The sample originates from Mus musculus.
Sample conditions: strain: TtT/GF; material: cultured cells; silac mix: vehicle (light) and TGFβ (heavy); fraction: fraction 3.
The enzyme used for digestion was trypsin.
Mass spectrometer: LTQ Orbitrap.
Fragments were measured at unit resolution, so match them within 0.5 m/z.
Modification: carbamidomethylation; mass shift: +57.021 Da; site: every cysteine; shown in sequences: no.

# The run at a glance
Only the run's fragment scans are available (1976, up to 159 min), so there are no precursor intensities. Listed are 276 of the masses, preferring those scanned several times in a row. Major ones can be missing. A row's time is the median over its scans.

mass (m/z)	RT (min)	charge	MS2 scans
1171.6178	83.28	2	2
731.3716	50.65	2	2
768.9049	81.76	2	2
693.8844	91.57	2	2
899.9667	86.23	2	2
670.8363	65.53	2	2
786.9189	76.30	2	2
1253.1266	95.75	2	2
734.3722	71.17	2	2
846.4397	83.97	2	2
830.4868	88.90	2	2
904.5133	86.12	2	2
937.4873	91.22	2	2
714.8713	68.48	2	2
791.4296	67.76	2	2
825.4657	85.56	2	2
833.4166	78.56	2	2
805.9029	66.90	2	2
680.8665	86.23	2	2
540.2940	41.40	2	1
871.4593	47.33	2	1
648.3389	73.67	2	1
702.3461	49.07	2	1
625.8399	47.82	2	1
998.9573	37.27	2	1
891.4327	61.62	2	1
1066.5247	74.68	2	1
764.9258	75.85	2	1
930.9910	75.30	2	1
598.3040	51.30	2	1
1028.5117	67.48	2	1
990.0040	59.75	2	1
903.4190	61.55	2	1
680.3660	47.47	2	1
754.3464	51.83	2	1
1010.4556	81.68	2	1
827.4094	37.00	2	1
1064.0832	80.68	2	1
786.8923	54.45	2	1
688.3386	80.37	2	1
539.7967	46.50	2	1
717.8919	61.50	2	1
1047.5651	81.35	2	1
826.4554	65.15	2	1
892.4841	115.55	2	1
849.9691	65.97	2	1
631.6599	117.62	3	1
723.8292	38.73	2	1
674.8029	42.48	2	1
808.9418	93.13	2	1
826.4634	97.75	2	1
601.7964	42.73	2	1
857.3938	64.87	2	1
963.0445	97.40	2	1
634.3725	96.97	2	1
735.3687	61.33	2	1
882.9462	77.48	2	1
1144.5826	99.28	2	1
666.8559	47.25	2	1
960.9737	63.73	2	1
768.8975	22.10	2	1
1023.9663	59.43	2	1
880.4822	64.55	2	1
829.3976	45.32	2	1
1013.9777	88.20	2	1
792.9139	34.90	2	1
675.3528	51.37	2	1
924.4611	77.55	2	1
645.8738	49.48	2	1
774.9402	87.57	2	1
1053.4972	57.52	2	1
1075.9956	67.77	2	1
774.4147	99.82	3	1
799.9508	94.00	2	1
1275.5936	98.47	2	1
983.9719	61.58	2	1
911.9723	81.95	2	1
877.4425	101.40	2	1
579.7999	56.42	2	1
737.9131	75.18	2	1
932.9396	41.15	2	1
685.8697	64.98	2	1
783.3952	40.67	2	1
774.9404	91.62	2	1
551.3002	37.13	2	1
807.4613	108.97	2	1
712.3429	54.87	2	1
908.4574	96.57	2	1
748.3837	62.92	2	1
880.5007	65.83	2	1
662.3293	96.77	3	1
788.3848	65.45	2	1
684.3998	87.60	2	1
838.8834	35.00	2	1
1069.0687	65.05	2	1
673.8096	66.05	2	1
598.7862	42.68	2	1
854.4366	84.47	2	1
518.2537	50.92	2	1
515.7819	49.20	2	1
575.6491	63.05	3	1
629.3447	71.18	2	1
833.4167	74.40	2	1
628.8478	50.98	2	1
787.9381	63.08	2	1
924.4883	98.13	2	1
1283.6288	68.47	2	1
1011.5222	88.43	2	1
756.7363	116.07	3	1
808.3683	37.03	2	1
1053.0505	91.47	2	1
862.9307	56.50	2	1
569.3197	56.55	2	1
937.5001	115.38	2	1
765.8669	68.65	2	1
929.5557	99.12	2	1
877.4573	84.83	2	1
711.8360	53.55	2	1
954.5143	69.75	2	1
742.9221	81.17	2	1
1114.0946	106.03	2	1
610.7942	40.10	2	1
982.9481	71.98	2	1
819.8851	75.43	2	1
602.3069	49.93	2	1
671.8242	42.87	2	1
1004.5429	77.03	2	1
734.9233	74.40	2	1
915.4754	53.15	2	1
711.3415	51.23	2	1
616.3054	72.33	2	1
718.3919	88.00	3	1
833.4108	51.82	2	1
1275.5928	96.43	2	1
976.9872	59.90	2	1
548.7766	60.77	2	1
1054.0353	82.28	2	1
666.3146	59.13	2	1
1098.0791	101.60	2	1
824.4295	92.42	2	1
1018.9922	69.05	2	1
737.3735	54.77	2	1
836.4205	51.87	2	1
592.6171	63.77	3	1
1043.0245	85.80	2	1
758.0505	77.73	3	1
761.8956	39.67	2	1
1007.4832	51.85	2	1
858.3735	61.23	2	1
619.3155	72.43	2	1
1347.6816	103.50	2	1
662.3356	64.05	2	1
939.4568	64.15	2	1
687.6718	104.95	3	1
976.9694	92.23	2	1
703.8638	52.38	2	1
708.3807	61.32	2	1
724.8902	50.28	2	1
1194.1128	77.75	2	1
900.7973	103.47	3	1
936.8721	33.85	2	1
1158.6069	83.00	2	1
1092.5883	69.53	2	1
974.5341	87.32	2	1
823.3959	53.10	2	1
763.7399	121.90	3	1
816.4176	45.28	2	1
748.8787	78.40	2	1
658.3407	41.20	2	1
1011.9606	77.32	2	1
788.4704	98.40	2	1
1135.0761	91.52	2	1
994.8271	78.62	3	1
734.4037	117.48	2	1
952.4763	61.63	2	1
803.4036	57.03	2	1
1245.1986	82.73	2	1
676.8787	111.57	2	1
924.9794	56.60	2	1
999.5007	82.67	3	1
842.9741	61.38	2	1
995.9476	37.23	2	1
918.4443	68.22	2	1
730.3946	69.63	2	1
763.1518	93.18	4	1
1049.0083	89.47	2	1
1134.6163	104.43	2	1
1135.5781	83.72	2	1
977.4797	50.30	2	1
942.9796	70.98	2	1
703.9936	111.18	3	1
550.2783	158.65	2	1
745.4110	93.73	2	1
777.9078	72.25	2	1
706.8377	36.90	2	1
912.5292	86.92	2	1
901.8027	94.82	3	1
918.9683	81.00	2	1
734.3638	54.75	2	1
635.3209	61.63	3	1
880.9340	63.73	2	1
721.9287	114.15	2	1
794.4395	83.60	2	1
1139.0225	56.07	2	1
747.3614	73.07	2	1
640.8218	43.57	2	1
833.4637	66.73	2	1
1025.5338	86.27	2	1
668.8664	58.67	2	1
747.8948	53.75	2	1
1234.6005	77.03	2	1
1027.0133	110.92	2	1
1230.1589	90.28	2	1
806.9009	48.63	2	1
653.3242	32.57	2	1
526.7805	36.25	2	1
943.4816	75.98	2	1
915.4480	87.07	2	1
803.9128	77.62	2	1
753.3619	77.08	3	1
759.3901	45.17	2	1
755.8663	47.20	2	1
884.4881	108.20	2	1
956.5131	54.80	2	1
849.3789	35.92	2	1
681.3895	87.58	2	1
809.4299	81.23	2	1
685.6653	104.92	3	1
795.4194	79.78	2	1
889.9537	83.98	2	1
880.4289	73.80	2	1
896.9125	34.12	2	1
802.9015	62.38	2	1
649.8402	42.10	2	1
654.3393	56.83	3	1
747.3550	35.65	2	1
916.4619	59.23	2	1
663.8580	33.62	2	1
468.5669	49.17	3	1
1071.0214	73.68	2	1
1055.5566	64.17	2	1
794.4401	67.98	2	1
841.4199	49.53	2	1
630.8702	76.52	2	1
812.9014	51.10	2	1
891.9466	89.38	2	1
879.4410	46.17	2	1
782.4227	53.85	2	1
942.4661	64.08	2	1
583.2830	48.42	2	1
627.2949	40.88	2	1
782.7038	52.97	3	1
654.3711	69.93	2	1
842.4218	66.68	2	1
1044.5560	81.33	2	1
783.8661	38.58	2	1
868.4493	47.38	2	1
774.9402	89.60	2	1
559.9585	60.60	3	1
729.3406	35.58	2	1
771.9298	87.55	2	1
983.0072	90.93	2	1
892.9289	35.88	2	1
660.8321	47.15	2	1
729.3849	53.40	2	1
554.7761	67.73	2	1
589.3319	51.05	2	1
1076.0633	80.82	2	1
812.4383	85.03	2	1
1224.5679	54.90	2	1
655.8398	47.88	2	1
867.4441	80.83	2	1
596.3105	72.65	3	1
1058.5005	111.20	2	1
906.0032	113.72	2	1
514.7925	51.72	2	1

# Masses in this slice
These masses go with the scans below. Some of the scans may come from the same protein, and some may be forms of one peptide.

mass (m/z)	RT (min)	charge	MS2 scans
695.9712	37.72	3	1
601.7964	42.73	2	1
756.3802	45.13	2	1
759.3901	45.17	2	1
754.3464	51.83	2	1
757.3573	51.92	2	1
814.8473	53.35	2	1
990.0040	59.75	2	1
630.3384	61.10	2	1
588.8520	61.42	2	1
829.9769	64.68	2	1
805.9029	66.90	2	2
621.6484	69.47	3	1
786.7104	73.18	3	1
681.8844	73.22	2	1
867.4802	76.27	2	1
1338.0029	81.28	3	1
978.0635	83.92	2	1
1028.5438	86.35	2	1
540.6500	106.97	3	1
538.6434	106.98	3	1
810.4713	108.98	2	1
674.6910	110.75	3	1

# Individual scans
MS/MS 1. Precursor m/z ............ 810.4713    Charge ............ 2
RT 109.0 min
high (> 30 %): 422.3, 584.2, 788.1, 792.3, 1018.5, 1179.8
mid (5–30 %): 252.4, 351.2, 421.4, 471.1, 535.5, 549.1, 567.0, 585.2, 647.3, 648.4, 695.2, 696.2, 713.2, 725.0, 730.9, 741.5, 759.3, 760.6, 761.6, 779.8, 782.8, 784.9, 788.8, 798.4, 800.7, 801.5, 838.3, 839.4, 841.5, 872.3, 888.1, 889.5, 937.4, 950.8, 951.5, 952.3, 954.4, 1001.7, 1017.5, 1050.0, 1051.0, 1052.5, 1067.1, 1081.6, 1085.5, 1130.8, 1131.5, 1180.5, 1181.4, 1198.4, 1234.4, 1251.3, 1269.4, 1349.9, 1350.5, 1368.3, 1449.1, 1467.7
Peptide call: ETSGNLEQLLLAVVK[Label:13C(6)] (very high, 99%)
Source protein: Annexin A5 (Anxa5, P48036)
Labelled peaks:
252.4 → y2+
351.2 → y3+
422.3 → y4+
535.5 → y5+
648.4 → y6+
761.6 → y7+
889.5 → y8+
1018.5 → y9+
1131.5 → y10+
1085.5 → b10+
1198.4 → b11+
1269.4 → b12+
1467.7 → b14+
471.1 → b5-H2O+
584.2 → b6-H2O+
713.2 → b7-H2O+
841.5 → b8-H2O+
954.4 → b9-H2O+
1180.5 → b11-H2O+
1350.5 → b13-H2O+
801.5 → parent-H2O++
1181.4 → b11-H2O+ iso1

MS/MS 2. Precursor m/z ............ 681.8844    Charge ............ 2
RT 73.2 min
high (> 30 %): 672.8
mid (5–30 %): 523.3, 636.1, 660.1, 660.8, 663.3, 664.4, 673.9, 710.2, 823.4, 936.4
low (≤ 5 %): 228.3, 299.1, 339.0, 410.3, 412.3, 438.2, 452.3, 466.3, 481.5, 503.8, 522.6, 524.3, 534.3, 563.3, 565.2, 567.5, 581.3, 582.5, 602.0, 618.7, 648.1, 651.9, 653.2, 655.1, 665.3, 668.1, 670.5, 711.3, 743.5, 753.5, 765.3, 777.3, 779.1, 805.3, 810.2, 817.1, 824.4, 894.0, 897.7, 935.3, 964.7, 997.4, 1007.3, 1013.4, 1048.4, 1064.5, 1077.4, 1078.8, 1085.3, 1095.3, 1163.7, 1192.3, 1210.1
Peptide call: QAVQILEELADK[Label:13C(6)] (very high, 99%)
Source protein: Endophilin-A2 (Sh3gl1, Q62419)
Labelled peaks:
339.0 → y3+
452.3 → y4+
581.3 → y5+
710.2 → y6+
823.4 → y7+
936.4 → y8+
1064.5 → y9+
299.1 → b3+
563.3 → y5-H2O+
523.3 → b5-NH3+
672.8 → parent-H2O++
524.3 → b5-NH3+ iso1
711.3 → y6+ iso1
824.4 → y7+ iso1

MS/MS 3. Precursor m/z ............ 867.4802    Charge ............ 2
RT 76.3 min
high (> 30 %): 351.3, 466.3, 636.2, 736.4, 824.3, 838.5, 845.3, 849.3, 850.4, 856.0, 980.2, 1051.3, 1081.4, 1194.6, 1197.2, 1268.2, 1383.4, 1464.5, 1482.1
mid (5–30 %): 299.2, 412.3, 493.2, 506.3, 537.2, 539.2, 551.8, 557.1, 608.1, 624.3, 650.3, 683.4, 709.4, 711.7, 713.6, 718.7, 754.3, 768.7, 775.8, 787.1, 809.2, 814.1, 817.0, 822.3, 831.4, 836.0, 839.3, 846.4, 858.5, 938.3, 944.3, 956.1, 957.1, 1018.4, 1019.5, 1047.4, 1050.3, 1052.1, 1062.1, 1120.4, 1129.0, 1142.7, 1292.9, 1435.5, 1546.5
Peptide call: NALLQLTDSQIADVAR[Label:13C(6)] (very high, 99%)
Source protein: U5 small nuclear ribonucleoprotein 200 kDa helicase (Snrnp200, Q6P4T2)
Labelled peaks:
351.3 → y3+
466.3 → y4+
537.2 → y5+
650.3 → y6+
980.2 → y9+
1081.4 → y10+
1194.6 → y11+
1435.5 → y13+
299.2 → b3+
412.3 → b4+
754.3 → b7+
1383.4 → b13+
636.2 → b6-NH3+
736.4 → b7-H2O+
938.3 → b9-H2O+
858.5 → parent-H2O++

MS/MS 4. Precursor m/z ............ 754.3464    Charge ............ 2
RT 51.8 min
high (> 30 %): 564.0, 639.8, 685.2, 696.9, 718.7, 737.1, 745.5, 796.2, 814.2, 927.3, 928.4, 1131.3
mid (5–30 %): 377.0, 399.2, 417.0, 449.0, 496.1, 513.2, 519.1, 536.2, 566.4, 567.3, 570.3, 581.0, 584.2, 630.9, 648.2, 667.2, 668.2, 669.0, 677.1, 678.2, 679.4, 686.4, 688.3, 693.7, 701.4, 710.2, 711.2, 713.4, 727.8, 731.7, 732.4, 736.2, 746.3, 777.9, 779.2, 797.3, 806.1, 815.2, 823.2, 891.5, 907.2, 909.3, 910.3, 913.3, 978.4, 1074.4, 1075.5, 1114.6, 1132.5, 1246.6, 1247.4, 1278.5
Peptide call: DNFGFIETANHDK (very high, 99%)
Source protein: Cold shock domain-containing protein E1 (Csde1, Q91W50)
Labelled peaks:
399.2 → y3+
513.2 → y4+
584.2 → y5+
685.2 → y6+
814.2 → y7+
927.3 → y8+
1074.4 → y9+
1131.3 → y10+
566.4 → y10++
1278.5 → y11+
639.8 → y11++
696.9 → y12++
377.0 → b3+
581.0 → b5+
823.2 → b7+
1246.6 → b11+
496.1 → y4-NH3+
667.2 → y6-H2O+
668.2 → y6-NH3+
1114.6 → y10-NH3+
417.0 → b4-NH3+
677.1 → b6-NH3+
806.1 → b7-NH3+
907.2 → b8-NH3+
978.4 → b9-NH3+
745.5 → parent-H2O++
669.0 → y6-NH3+ iso1
678.2 → b6-NH3+ iso1
686.4 → y6+ iso1
815.2 → y7+ iso1
928.4 → y8+ iso1
1075.5 → y9+ iso1
1132.5 → y10+ iso1

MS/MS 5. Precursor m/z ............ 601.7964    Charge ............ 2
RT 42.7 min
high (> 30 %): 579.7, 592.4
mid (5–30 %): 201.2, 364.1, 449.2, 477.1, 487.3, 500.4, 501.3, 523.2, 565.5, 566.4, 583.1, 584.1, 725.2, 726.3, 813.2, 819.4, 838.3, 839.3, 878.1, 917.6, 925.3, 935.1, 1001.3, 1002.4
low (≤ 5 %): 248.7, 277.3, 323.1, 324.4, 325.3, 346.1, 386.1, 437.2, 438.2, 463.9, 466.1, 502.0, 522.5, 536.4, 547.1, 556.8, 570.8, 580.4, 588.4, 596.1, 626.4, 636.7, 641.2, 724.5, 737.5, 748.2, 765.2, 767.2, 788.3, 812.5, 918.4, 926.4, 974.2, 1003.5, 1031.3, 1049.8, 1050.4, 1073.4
Peptide call: AEYLCQIGDK[Label:13C(6)] (very high, 99%)
Source protein: 26S proteasome non-ATPase regulatory subunit 6 (Psmd6, Q99JI4)
Labelled peaks:
726.3 → y6+
839.3 → y7+
1002.4 → y8+
201.2 → b2+
364.1 → b3+
477.1 → b4+
765.2 → b6+
878.1 → b7+
1050.4 → b9+
346.1 → b3-H2O+
748.2 → b6-NH3+
449.2 → a4+
592.4 → parent-H2O++
1003.5 → y8+ iso1

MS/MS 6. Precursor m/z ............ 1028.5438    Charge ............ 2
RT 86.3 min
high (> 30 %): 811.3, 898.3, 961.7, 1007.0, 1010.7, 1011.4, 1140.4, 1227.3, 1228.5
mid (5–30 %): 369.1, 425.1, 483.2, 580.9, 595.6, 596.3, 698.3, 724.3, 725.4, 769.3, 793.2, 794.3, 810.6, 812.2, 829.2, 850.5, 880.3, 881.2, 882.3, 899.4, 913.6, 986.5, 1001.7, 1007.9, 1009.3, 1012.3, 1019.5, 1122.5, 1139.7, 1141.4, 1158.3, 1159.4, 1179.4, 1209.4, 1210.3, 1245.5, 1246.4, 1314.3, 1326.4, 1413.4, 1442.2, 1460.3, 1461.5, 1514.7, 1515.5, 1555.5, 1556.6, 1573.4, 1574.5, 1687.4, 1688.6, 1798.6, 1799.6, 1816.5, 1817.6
Peptide call: VLSLETSVSELSSQLNESK[Label:13C(6)] (very high, 99%)
Source protein: Early endosome antigen 1 (Eea1, Q8BL66)
Labelled peaks:
369.1 → y3+
483.2 → y4+
596.3 → y5+
724.3 → y6+
811.3 → y7+
898.3 → y8+
1011.4 → y9+
1140.4 → y10+
1227.3 → y11+
1326.4 → y12+
1413.4 → y13+
1514.7 → y14+
829.2 → b8+
1158.3 → b11+
1245.5 → b12+
1460.3 → b14+
1573.4 → b15+
793.2 → y7-H2O+
880.3 → y8-H2O+
1209.4 → y11-H2O+
698.3 → y13-H2O++
1555.5 → b15-H2O+
1798.6 → b17-H2O+
1799.6 → b17-NH3+
1019.5 → parent-H2O++
725.4 → y6+ iso1
812.2 → y7+ iso1
899.4 → y8+ iso1
1012.3 → y9+ iso1
1141.4 → y10+ iso1
1159.4 → b11+ iso1
1210.3 → y11-H2O+ iso1
1228.5 → y11+ iso1
1246.4 → b12+ iso1
1461.5 → b14+ iso1
1515.5 → y14+ iso1
1574.5 → b15+ iso1

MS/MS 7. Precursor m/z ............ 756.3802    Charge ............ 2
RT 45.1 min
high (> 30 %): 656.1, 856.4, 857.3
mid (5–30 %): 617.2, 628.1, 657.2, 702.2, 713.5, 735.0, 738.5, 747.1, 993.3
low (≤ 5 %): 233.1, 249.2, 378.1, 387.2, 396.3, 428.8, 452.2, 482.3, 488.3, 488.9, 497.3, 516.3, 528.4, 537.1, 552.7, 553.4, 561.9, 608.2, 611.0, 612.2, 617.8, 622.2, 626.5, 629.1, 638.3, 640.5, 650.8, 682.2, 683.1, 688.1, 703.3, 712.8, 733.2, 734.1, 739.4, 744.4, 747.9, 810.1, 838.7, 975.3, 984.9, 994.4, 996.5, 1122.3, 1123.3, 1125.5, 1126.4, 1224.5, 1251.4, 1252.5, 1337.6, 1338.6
Peptide call: FLEEHPGGEEVLR (very high, 99%)
Source protein: Cytochrome b5 (Cyb5a, P56395)
Labelled peaks:
516.3 → y4+
702.2 → y6+
856.4 → y8+
428.8 → y8++
993.3 → y9+
497.3 → y9++
561.9 → y10++
1251.4 → y11+
656.1 → b5+
1337.6 → b12+
488.3 → y9-H2O++
552.7 → y10-H2O++
617.2 → y11-H2O++
638.3 → b5-H2O+
628.1 → a5+
747.1 → parent-H2O++
657.2 → b5+ iso1
703.3 → y6+ iso1
857.3 → y8+ iso1
994.4 → y9+ iso1
1252.5 → y11+ iso1
1338.6 → b12+ iso1

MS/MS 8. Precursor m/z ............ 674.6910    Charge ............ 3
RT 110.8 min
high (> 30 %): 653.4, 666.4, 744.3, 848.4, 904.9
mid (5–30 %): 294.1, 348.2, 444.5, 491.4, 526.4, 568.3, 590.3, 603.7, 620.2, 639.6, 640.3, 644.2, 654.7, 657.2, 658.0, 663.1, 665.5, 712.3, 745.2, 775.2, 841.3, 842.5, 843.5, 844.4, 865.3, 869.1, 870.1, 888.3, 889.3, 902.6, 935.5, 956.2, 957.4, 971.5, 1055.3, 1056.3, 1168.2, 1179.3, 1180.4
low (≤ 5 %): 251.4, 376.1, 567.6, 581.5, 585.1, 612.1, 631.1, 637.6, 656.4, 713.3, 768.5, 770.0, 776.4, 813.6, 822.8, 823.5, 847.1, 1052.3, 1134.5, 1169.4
Peptide call: APEVSQYIYQVYDSILK[Label:13C(6)] (high, 90%)
Source protein: AP-2 complex subunit beta (Ap2b1, Q9DBG3)
Labelled peaks:
744.3 → y6+
843.5 → y7+
971.5 → y8+
1134.5 → y9+
612.1 → b6+
775.2 → b7+
888.3 → b8+
526.4 → b9++
1179.3 → b10+
590.3 → b10++
639.6 → b11++
935.5 → b16++
712.3 → b12-H2O++
745.2 → y6+ iso1
844.4 → y7+ iso1
889.3 → b8+ iso1
1180.4 → b10+ iso1

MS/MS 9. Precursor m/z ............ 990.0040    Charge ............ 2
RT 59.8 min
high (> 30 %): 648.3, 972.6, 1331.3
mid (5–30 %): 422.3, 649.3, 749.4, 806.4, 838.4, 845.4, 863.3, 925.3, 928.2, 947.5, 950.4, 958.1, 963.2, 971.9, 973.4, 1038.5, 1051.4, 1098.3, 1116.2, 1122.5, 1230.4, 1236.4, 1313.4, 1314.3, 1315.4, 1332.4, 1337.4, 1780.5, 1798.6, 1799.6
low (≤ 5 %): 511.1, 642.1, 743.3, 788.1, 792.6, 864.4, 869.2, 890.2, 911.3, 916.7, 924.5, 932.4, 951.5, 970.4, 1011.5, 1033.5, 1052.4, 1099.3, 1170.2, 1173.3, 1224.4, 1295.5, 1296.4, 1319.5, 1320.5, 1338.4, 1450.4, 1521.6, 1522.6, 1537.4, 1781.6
Peptide call: EAAWAITNATSGGTPEQIR[Label:13C(6)] (very high, 99%)
Source protein: Importin subunit alpha-7 (Kpna6, O35345)
Labelled peaks:
422.3 → y3+
648.3 → y5+
749.4 → y6+
806.4 → y7+
863.3 → y8+
950.4 → y9+
1051.4 → y10+
1122.5 → y11+
1236.4 → y12+
1337.4 → y13+
1521.6 → y15+
925.3 → y18++
642.1 → b6+
743.3 → b7+
928.2 → b9+
1116.2 → b11+
1173.3 → b12+
1230.4 → b13+
1331.3 → b14+
1798.6 → b18+
788.1 → y7-H2O+
932.4 → y9-H2O+
1319.5 → y13-H2O+
511.1 → b5-H2O+
911.3 → b9-NH3+
1011.5 → b10-H2O+
1098.3 → b11-H2O+
1313.4 → b14-H2O+
1780.5 → b18-H2O+
649.3 → y5+ iso1
864.4 → y8+ iso1
951.5 → y9+ iso1
1052.4 → y10+ iso1
1314.3 → b14-H2O+ iso1
1332.4 → b14+ iso1
1338.4 → y13+ iso1
1522.6 → y15+ iso1
1799.6 → b18+ iso1

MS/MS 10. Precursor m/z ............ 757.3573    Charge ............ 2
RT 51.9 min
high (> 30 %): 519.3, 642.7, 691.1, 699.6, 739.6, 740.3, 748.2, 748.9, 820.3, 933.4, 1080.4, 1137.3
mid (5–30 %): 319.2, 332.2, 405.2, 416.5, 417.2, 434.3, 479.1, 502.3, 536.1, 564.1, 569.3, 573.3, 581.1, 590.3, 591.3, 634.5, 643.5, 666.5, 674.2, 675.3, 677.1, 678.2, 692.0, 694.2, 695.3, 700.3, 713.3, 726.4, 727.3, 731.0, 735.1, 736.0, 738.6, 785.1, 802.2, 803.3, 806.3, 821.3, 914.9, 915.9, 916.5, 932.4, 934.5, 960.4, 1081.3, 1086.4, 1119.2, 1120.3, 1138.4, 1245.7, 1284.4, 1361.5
Against scan 4, the neutral mass is about 6.02 Da heavier. Shared peaks include scan 4's b5+. Moved by the same mass: that scan's y3+ to 405.2, y4+ to 519.3, y5+ to 590.3, y6+ to 691.1, y7+ to 820.3.
Peptide call: DNFGFIETANHDK[Label:13C(6)] (very high, 99%)
Source protein: Cold shock domain-containing protein E1 (Csde1, Q91W50)
Labelled peaks:
405.2 → y3+
519.3 → y4+
590.3 → y5+
691.1 → y6+
820.3 → y7+
933.4 → y8+
1080.4 → y9+
1137.3 → y10+
569.3 → y10++
1284.4 → y11+
642.7 → y11++
699.6 → y12++
434.3 → b4+
581.1 → b5+
694.2 → b6+
1361.5 → b12+
573.3 → y5-NH3+
674.2 → y6-NH3+
802.2 → y7-H2O+
417.2 → b4-NH3+
564.1 → b5-NH3+
677.1 → b6-NH3+
806.3 → b7-NH3+
748.2 → parent-H2O++
591.3 → y5+ iso1
678.2 → b6-NH3+ iso1
692.0 → y6+ iso1
803.3 → y7-H2O+ iso1
821.3 → y7+ iso1
934.5 → y8+ iso1
1081.3 → y9+ iso1
1138.4 → y10+ iso1

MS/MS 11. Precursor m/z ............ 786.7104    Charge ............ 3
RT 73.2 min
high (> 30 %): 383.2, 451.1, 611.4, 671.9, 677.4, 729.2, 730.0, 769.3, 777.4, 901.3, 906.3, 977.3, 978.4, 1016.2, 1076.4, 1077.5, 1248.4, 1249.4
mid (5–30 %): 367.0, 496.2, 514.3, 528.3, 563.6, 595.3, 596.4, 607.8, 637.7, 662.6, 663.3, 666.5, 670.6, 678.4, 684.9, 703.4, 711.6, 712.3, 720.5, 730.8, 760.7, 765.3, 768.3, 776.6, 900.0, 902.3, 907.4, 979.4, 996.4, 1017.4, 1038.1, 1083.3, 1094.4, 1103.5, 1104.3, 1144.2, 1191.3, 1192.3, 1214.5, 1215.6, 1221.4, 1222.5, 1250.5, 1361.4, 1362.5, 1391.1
Peptide call: ILAHLTGTEFMQDPDEEFMK[Label:13C(6)] (very high, 99%)
Source protein: PDZ and LIM domain protein 7 (Pdlim7, Q3TJD7)
Labelled peaks:
901.3 → y7+
451.1 → y7++
1016.2 → y8+
1144.2 → y9+
711.6 → y11++
776.6 → y12++
906.3 → y15++
1083.3 → b10+
1214.5 → b11+
607.8 → b11++
671.9 → b12++
729.2 → b13++
777.4 → b14++
900.0 → b16++
1038.1 → b18++
1103.5 → b19++
662.6 → b12-H2O++
1094.4 → b19-H2O++
902.3 → y7+ iso1
1215.6 → b11+ iso1

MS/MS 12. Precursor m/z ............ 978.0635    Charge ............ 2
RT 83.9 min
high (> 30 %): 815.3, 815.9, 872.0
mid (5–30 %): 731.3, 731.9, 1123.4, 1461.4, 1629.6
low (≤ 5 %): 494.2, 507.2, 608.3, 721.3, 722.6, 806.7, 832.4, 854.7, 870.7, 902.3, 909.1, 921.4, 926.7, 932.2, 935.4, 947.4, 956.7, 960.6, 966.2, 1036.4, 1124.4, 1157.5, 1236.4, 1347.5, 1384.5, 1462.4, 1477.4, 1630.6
Peptide call: LVLPAPQISDAELQEVVK[Label:13C(6)] (very high, 99%)
Source protein: Cell division cycle 5-like protein (Cdc5l, Q6A068)
Labelled peaks:
608.3 → y5+
721.3 → y6+
921.4 → y8+
1036.4 → y9+
1123.4 → y10+
1461.4 → y13+
731.3 → y13++
1629.6 → y15+
815.9 → y15++
872.0 → y16++
494.2 → b5+
832.4 → b8+
902.3 → b9-NH3+
1124.4 → y10+ iso1
1462.4 → y13+ iso1
1630.6 → y15+ iso1

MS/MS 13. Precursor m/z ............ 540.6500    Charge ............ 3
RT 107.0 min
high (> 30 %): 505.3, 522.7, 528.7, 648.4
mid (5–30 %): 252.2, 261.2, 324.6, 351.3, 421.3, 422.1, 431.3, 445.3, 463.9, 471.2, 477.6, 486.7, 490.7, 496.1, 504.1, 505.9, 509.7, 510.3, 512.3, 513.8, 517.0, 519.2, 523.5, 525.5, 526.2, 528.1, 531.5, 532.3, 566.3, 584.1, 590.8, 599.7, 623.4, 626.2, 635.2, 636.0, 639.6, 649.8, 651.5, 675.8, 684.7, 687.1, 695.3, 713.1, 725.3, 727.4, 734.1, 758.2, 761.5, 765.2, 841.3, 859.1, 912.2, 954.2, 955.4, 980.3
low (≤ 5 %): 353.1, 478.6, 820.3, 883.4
Same neutral mass as scan 1, in a different charge state, but 2 min earlier. Recurring here: scan 1's y2+, y3+, y4+, y6+ and y7+.
Peptide call: ETSGNLEQLLLAVVK[Label:13C(6)] (very high, 99%)
Source protein: Annexin A5 (Anxa5, P48036)
Labelled peaks:
252.2 → y2+
351.3 → y3+
422.1 → y4+
648.4 → y6+
761.5 → y7+
445.3 → y8++
509.7 → y9++
566.3 → y10++
623.4 → y11++
695.3 → y13++
859.1 → b8+
486.7 → b9++
599.7 → b11++
635.2 → b12++
684.7 → b13++
471.2 → b5-H2O+
584.1 → b6-H2O+
841.3 → b8-H2O+
421.3 → b8-H2O++
590.8 → b11-H2O++
626.2 → b12-H2O++
675.8 → b13-H2O++

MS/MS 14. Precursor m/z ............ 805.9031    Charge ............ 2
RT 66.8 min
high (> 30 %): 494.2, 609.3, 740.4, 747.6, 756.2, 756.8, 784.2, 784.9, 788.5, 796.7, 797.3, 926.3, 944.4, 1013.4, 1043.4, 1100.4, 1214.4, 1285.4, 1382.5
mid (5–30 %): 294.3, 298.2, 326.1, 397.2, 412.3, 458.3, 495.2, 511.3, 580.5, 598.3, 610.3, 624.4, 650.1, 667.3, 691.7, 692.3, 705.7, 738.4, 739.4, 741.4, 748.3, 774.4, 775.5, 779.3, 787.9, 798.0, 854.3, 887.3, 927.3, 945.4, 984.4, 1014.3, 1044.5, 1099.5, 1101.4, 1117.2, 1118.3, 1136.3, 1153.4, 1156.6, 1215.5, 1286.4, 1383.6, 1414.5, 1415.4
Peptide call: VPEANSSWMDTVIR[Label:13C(6)] (very high, 99%)
Source protein: Dihydrolipoyllysine-residue acetyltransferase component of pyruvate dehydrogenase complex, mitochondrial (Dlat, Q8BMF4)
Labelled peaks:
294.3 → y2+
494.2 → y4+
609.3 → y5+
740.4 → y6+
926.3 → y7+
1013.4 → y8+
1100.4 → y9+
1214.4 → y10+
1285.4 → y11+
1414.5 → y12+
756.2 → y13++
326.1 → b3+
397.2 → b4+
511.3 → b5+
598.3 → b6+
854.3 → b8-NH3+
984.4 → b9-H2O+
796.7 → parent-H2O++
495.2 → y4+ iso1
610.3 → y5+ iso1
741.4 → y6+ iso1
927.3 → y7+ iso1
1014.3 → y8+ iso1
1101.4 → y9+ iso1
1215.5 → y10+ iso1
1286.4 → y11+ iso1
1415.4 → y12+ iso1

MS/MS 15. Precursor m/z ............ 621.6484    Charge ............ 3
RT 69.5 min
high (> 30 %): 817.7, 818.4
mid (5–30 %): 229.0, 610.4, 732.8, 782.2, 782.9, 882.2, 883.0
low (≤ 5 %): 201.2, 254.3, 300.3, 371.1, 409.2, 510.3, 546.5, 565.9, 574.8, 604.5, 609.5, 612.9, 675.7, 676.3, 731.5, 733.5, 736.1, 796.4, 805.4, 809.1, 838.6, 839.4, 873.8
Peptide call: VEAVNMAEGIIHDTETK[Label:13C(6)] (very high, 99%)
Source protein: Stress-70 protein, mitochondrial (Hspa9, P38647)
Labelled peaks:
610.4 → y11++
732.8 → y13++
782.2 → y14++
817.7 → y15++
882.2 → y16++
229.0 → b2+
201.2 → a2+

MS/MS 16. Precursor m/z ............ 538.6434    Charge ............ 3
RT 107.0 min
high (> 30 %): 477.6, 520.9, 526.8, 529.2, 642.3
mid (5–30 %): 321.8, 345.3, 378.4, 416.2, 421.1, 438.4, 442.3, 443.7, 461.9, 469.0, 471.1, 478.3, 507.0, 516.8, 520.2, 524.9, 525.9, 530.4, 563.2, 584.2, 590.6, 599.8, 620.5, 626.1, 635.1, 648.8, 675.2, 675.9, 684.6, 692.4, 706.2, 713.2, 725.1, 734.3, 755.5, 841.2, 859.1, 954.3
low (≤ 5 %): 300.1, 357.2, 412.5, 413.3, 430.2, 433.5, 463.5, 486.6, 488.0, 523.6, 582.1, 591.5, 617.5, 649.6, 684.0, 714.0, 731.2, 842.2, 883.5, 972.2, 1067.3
Relative to scan 1, the neutral mass is about 6.02 Da lighter. Shifted by that mass: that scan's y3+ to 345.3, y4+ to 416.2, y5+ to 529.2, y6+ to 642.3, y7+ to 755.5.
Peptide call: ETSGNLEQLLLAVVK (very high, 99%)
Source protein: Annexin A5 (Anxa5, P48036)
Labelled peaks:
345.3 → y3+
416.2 → y4+
529.2 → y5+
642.3 → y6+
755.5 → y7+
378.4 → y7++
883.5 → y8+
442.3 → y8++
507.0 → y9++
563.2 → y10++
620.5 → y11++
648.8 → y12++
692.4 → y13++
731.2 → b7+
430.2 → b8++
599.8 → b11++
635.1 → b12++
300.1 → b3-H2O+
471.1 → b5-H2O+
584.2 → b6-H2O+
477.6 → b9-H2O++
675.9 → b13-H2O++
530.4 → y5+ iso1

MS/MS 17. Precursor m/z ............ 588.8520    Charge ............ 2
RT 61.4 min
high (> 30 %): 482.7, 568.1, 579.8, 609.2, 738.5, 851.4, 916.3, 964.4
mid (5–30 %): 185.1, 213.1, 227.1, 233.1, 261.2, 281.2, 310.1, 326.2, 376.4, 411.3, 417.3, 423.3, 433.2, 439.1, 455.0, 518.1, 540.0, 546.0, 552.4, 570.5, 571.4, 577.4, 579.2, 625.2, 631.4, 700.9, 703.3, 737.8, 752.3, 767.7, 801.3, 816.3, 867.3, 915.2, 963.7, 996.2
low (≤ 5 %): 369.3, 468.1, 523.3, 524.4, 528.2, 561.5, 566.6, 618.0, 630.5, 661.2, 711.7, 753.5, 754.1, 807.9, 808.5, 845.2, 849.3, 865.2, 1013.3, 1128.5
Peptide call: LVILEGELER[Label:13C(6)] (very high, 99%)
Source protein: Tropomyosin beta chain (Tpm2, P58774)
Labelled peaks:
310.1 → y2+
609.2 → y5+
738.5 → y6+
851.4 → y7+
964.4 → y8+
482.7 → y8++
213.1 → b2+
326.2 → b3+
439.1 → b4+
568.1 → b5+
625.2 → b6+
754.1 → b7+
867.3 → b8+
996.2 → b9+
849.3 → b8-H2O+
185.1 → a2+
411.3 → a4+
579.8 → parent-H2O++

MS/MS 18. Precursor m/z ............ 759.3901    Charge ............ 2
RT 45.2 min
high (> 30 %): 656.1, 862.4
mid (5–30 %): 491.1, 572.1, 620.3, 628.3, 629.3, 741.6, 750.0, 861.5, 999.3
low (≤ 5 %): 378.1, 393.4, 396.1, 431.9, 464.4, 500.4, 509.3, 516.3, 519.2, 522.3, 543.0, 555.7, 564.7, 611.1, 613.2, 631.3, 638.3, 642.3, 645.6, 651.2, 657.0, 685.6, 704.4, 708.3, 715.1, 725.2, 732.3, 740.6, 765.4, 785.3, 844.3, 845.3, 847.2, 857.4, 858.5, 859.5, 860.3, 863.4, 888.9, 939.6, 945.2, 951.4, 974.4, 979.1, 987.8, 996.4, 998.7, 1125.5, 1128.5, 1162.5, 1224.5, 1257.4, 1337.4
Compared with scan 7, this peptide measures about 6.02 Da heavier. Recurring here: that scan's b5+ and b12+. Moved by the same mass, divided by the ion's charge: scan 7's y4+ to 522.3, y6+ to 708.3, y8+ to 862.4, y9+ to 999.3, y9++ to 500.4.
Peptide call: FLEEHPGGEEVLR[Label:13C(6)] (very high, 99%)
Source protein: Cytochrome b5 (Cyb5a, P56395)
Labelled peaks:
522.3 → y4+
708.3 → y6+
862.4 → y8+
999.3 → y9+
500.4 → y9++
1128.5 → y10+
564.7 → y10++
656.1 → b5+
996.4 → b9+
1337.4 → b12+
555.7 → y10-H2O++
620.3 → y11-H2O++
638.3 → b5-H2O+
491.1 → a4+
628.3 → a5+
750.0 → parent-H2O++
657.0 → b5+ iso1
863.4 → y8+ iso1

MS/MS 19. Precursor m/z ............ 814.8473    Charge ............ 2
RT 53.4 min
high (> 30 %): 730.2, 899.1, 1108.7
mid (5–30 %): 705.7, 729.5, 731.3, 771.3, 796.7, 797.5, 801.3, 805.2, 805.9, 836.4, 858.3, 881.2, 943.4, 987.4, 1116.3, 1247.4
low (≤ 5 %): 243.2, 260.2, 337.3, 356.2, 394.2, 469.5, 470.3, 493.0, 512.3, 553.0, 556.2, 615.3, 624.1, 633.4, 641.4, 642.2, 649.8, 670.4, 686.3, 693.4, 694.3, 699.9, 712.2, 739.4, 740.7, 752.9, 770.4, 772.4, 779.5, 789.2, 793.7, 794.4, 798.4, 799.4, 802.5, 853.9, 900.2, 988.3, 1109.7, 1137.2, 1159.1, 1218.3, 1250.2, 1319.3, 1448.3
Peptide call: AFYMEEGAPYCER[Label:13C(6)] (very high, 99%)
Source protein: PDZ and LIM domain protein 7 (Pdlim7, Q3TJD7)
Labelled peaks:
470.3 → y3+
730.2 → y5+
801.3 → y6+
858.3 → y7+
987.4 → y8+
1116.3 → y9+
1247.4 → y10+
705.7 → y11++
642.2 → b5+
771.3 → b6+
899.1 → b8+
1319.3 → b11+
1448.3 → b12+
712.2 → y5-H2O+
624.1 → b5-H2O+
881.2 → b8-H2O+
805.9 → parent-H2O++
731.3 → y5+ iso1
772.4 → b6+ iso1
900.2 → b8+ iso1
988.3 → y8+ iso1

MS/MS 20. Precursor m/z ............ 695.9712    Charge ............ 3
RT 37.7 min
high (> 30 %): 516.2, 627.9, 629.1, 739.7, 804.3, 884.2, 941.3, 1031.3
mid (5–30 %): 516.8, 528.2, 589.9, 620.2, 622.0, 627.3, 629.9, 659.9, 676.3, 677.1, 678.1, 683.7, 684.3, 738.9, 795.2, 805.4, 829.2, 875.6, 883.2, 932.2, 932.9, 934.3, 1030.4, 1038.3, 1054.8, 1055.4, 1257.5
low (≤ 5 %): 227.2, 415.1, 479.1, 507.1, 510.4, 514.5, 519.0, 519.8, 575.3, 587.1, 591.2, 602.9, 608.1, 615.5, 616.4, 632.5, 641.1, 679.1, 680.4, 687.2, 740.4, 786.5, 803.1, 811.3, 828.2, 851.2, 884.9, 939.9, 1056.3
Peptide call: GFNCESK[Label:13C(6)]PEPEETCFDK[Label:13C(6)] (very high, 99%)
Source protein: Fibronectin (Fn1, P11276)
Labelled peaks:
575.3 → y4+
676.3 → y5+
934.3 → y7+
1031.3 → y8+
516.2 → y8++
1257.5 → y10+
739.7 → y12++
804.3 → y13++
884.2 → y14++
941.3 → y15++
627.9 → y15+++
479.1 → b4+
608.1 → b5+
829.2 → b7+
1055.4 → b9+
528.2 → b9++
620.2 → y10-H2O++
622.0 → y15-H2O+++
591.2 → b5-NH3+
678.1 → b6-NH3+
811.3 → b7-H2O+
932.9 → y15-NH3++ or y15-H2O++
679.1 → b6-NH3+ iso1
1056.3 → b9+ iso1

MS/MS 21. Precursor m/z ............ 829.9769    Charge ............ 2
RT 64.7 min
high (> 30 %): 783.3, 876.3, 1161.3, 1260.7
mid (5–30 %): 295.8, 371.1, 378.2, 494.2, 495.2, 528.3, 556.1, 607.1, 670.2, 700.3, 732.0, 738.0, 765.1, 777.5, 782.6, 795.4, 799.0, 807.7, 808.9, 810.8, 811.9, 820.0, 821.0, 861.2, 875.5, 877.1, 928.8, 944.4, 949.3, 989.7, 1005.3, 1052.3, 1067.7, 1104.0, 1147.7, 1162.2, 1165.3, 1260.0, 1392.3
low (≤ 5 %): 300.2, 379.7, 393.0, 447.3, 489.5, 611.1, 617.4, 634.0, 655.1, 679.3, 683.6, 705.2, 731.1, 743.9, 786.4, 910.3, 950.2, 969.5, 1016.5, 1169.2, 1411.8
Peptide call: VVAEVGDIPTALVQNK[Label:13C(6)] (very high, 99%)
Source protein: Ras-related protein Rab-23 (Rab23, P35288)
Labelled peaks:
494.2 → y4+
607.1 → y5+
876.3 → y8+
989.7 → y9+
1161.3 → y11+
1260.7 → y12+
731.1 → y14++
670.2 → b7+
783.3 → b8+
1052.3 → b11+
1165.3 → b12+
378.2 → y3-NH3+
765.1 → b8-H2O+
1147.7 → b12-H2O+
371.1 → a4+
821.0 → parent-H2O++
495.2 → y4+ iso1
877.1 → y8+ iso1
1162.2 → y11+ iso1

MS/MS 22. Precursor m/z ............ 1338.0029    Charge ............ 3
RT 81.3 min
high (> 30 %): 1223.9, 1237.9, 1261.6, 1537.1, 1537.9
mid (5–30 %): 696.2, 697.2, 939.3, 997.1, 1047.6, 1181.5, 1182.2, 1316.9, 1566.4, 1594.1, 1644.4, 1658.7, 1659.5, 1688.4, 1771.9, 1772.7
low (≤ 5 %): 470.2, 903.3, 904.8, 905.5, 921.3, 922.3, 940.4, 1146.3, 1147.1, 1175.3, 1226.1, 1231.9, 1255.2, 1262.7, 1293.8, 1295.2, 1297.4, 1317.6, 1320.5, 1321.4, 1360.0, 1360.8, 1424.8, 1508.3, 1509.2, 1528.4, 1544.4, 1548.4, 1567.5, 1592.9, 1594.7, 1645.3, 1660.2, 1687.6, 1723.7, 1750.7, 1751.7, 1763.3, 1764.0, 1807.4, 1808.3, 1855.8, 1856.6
Peptide call: TEAPAPASTIPQESWPGPTTPSPTSR[Label:13C(6)]PPWAVDPAFAER[Label:13C(6)] (high, 90%)
Source protein: PDZ and LIM domain protein 7 (Pdlim7, Q3TJD7)
Labelled peaks:
696.2 → y6+
904.8 → y16++
997.1 → y18++
1047.6 → y19++
1223.9 → y23++
1360.0 → y25++
1424.8 → y26++
1537.1 → y28++
1644.4 → y30++
1687.6 → y31++
1771.9 → y33++
1181.5 → y33+++
1855.8 → y35++
1237.9 → y35+++
1261.6 → y36+++
470.2 → b5+
939.3 → b10+
1566.4 → b15+
1658.7 → b32++
921.3 → b10-H2O+
1316.9 → y24++ or b26-H2O++
922.3 → b10-H2O+ iso1
940.4 → b10+ iso1
1567.5 → b15+ iso1

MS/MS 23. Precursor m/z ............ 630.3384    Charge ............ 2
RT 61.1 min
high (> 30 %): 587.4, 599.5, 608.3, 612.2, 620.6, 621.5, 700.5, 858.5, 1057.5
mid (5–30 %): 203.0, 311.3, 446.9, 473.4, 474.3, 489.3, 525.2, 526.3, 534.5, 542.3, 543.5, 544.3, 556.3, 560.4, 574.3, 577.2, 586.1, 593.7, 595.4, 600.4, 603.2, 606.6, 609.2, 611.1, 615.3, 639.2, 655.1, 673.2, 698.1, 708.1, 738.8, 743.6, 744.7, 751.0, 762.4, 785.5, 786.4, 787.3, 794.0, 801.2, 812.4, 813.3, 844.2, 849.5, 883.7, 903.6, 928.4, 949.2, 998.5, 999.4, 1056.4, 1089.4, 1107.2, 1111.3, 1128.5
Peptide call: MAEDLILYGTK[Label:13C(6)] (very high, 99%)
Source protein: Argininosuccinate lyase (Asl, Q91YI0)
Labelled peaks:
311.3 → y3+
474.3 → y4+
587.4 → y5+
700.5 → y6+
813.3 → y7+
928.4 → y8+
1057.5 → y9+
1128.5 → y10+
203.0 → b2+
446.9 → b4+
560.4 → b5+
673.2 → b6+
786.4 → b7+
542.3 → b5-H2O+
1089.4 → b10-H2O+
621.5 → parent-H2O++
787.3 → b7+ iso1

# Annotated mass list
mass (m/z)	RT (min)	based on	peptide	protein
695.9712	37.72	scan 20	GFNCESK[Label:13C(6)]PEPEETCFDK[Label:13C(6)]	Fn1
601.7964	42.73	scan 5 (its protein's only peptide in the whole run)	AEYLCQIGDK[Label:13C(6)]	Psmd6 (rests on one peptide)
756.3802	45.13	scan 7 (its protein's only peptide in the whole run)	FLEEHPGGEEVLR	Cyb5a (rests on one peptide)
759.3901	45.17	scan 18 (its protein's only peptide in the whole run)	FLEEHPGGEEVLR[Label:13C(6)]	Cyb5a (rests on one peptide)
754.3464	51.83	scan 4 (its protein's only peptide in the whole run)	DNFGFIETANHDK	Csde1 (rests on one peptide)
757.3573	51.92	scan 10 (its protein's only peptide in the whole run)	DNFGFIETANHDK[Label:13C(6)]	Csde1 (rests on one peptide)
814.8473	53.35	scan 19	AFYMEEGAPYCER[Label:13C(6)]	Pdlim7
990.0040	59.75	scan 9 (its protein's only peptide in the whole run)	EAAWAITNATSGGTPEQIR[Label:13C(6)]	Kpna6 (rests on one peptide)
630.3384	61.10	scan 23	MAEDLILYGTK[Label:13C(6)]	Asl
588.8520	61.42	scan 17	LVILEGELER[Label:13C(6)]	Tpm2
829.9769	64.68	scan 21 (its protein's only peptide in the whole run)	VVAEVGDIPTALVQNK[Label:13C(6)]	Rab23 (rests on one peptide)
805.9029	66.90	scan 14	VPEANSSWMDTVIR[Label:13C(6)]	Dlat
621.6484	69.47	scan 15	VEAVNMAEGIIHDTETK[Label:13C(6)]	Hspa9
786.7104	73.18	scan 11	ILAHLTGTEFMQDPDEEFMK[Label:13C(6)]	Pdlim7
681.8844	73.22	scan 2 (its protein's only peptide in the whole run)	QAVQILEELADK[Label:13C(6)]	Sh3gl1 (rests on one peptide)
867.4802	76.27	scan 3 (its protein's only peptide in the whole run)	NALLQLTDSQIADVAR[Label:13C(6)]	Snrnp200 (rests on one peptide)
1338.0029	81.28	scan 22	TEAPAPASTIPQESWPGPTTPSPTSR[Label:13C(6)]PPWAVDPAFAER[Label:13C(6)]	Pdlim7
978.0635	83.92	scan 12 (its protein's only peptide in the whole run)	LVLPAPQISDAELQEVVK[Label:13C(6)]	Cdc5l (rests on one peptide)
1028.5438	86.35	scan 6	VLSLETSVSELSSQLNESK[Label:13C(6)]	Eea1
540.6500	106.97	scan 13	ETSGNLEQLLLAVVK[Label:13C(6)]	Anxa5
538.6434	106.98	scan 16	ETSGNLEQLLLAVVK	Anxa5
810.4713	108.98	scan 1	ETSGNLEQLLLAVVK[Label:13C(6)]	Anxa5
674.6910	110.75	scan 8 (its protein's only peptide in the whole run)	APEVSQYIYQVYDSILK[Label:13C(6)]	Ap2b1 (rests on one peptide)

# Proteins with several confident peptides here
- Scans 11, 19 and 22: 3 peptides of PDZ and LIM domain protein 7 (Pdlim7, Q3TJD7). These scans cover residues 169-188, 196-233 and 378-390 of its 457 residues.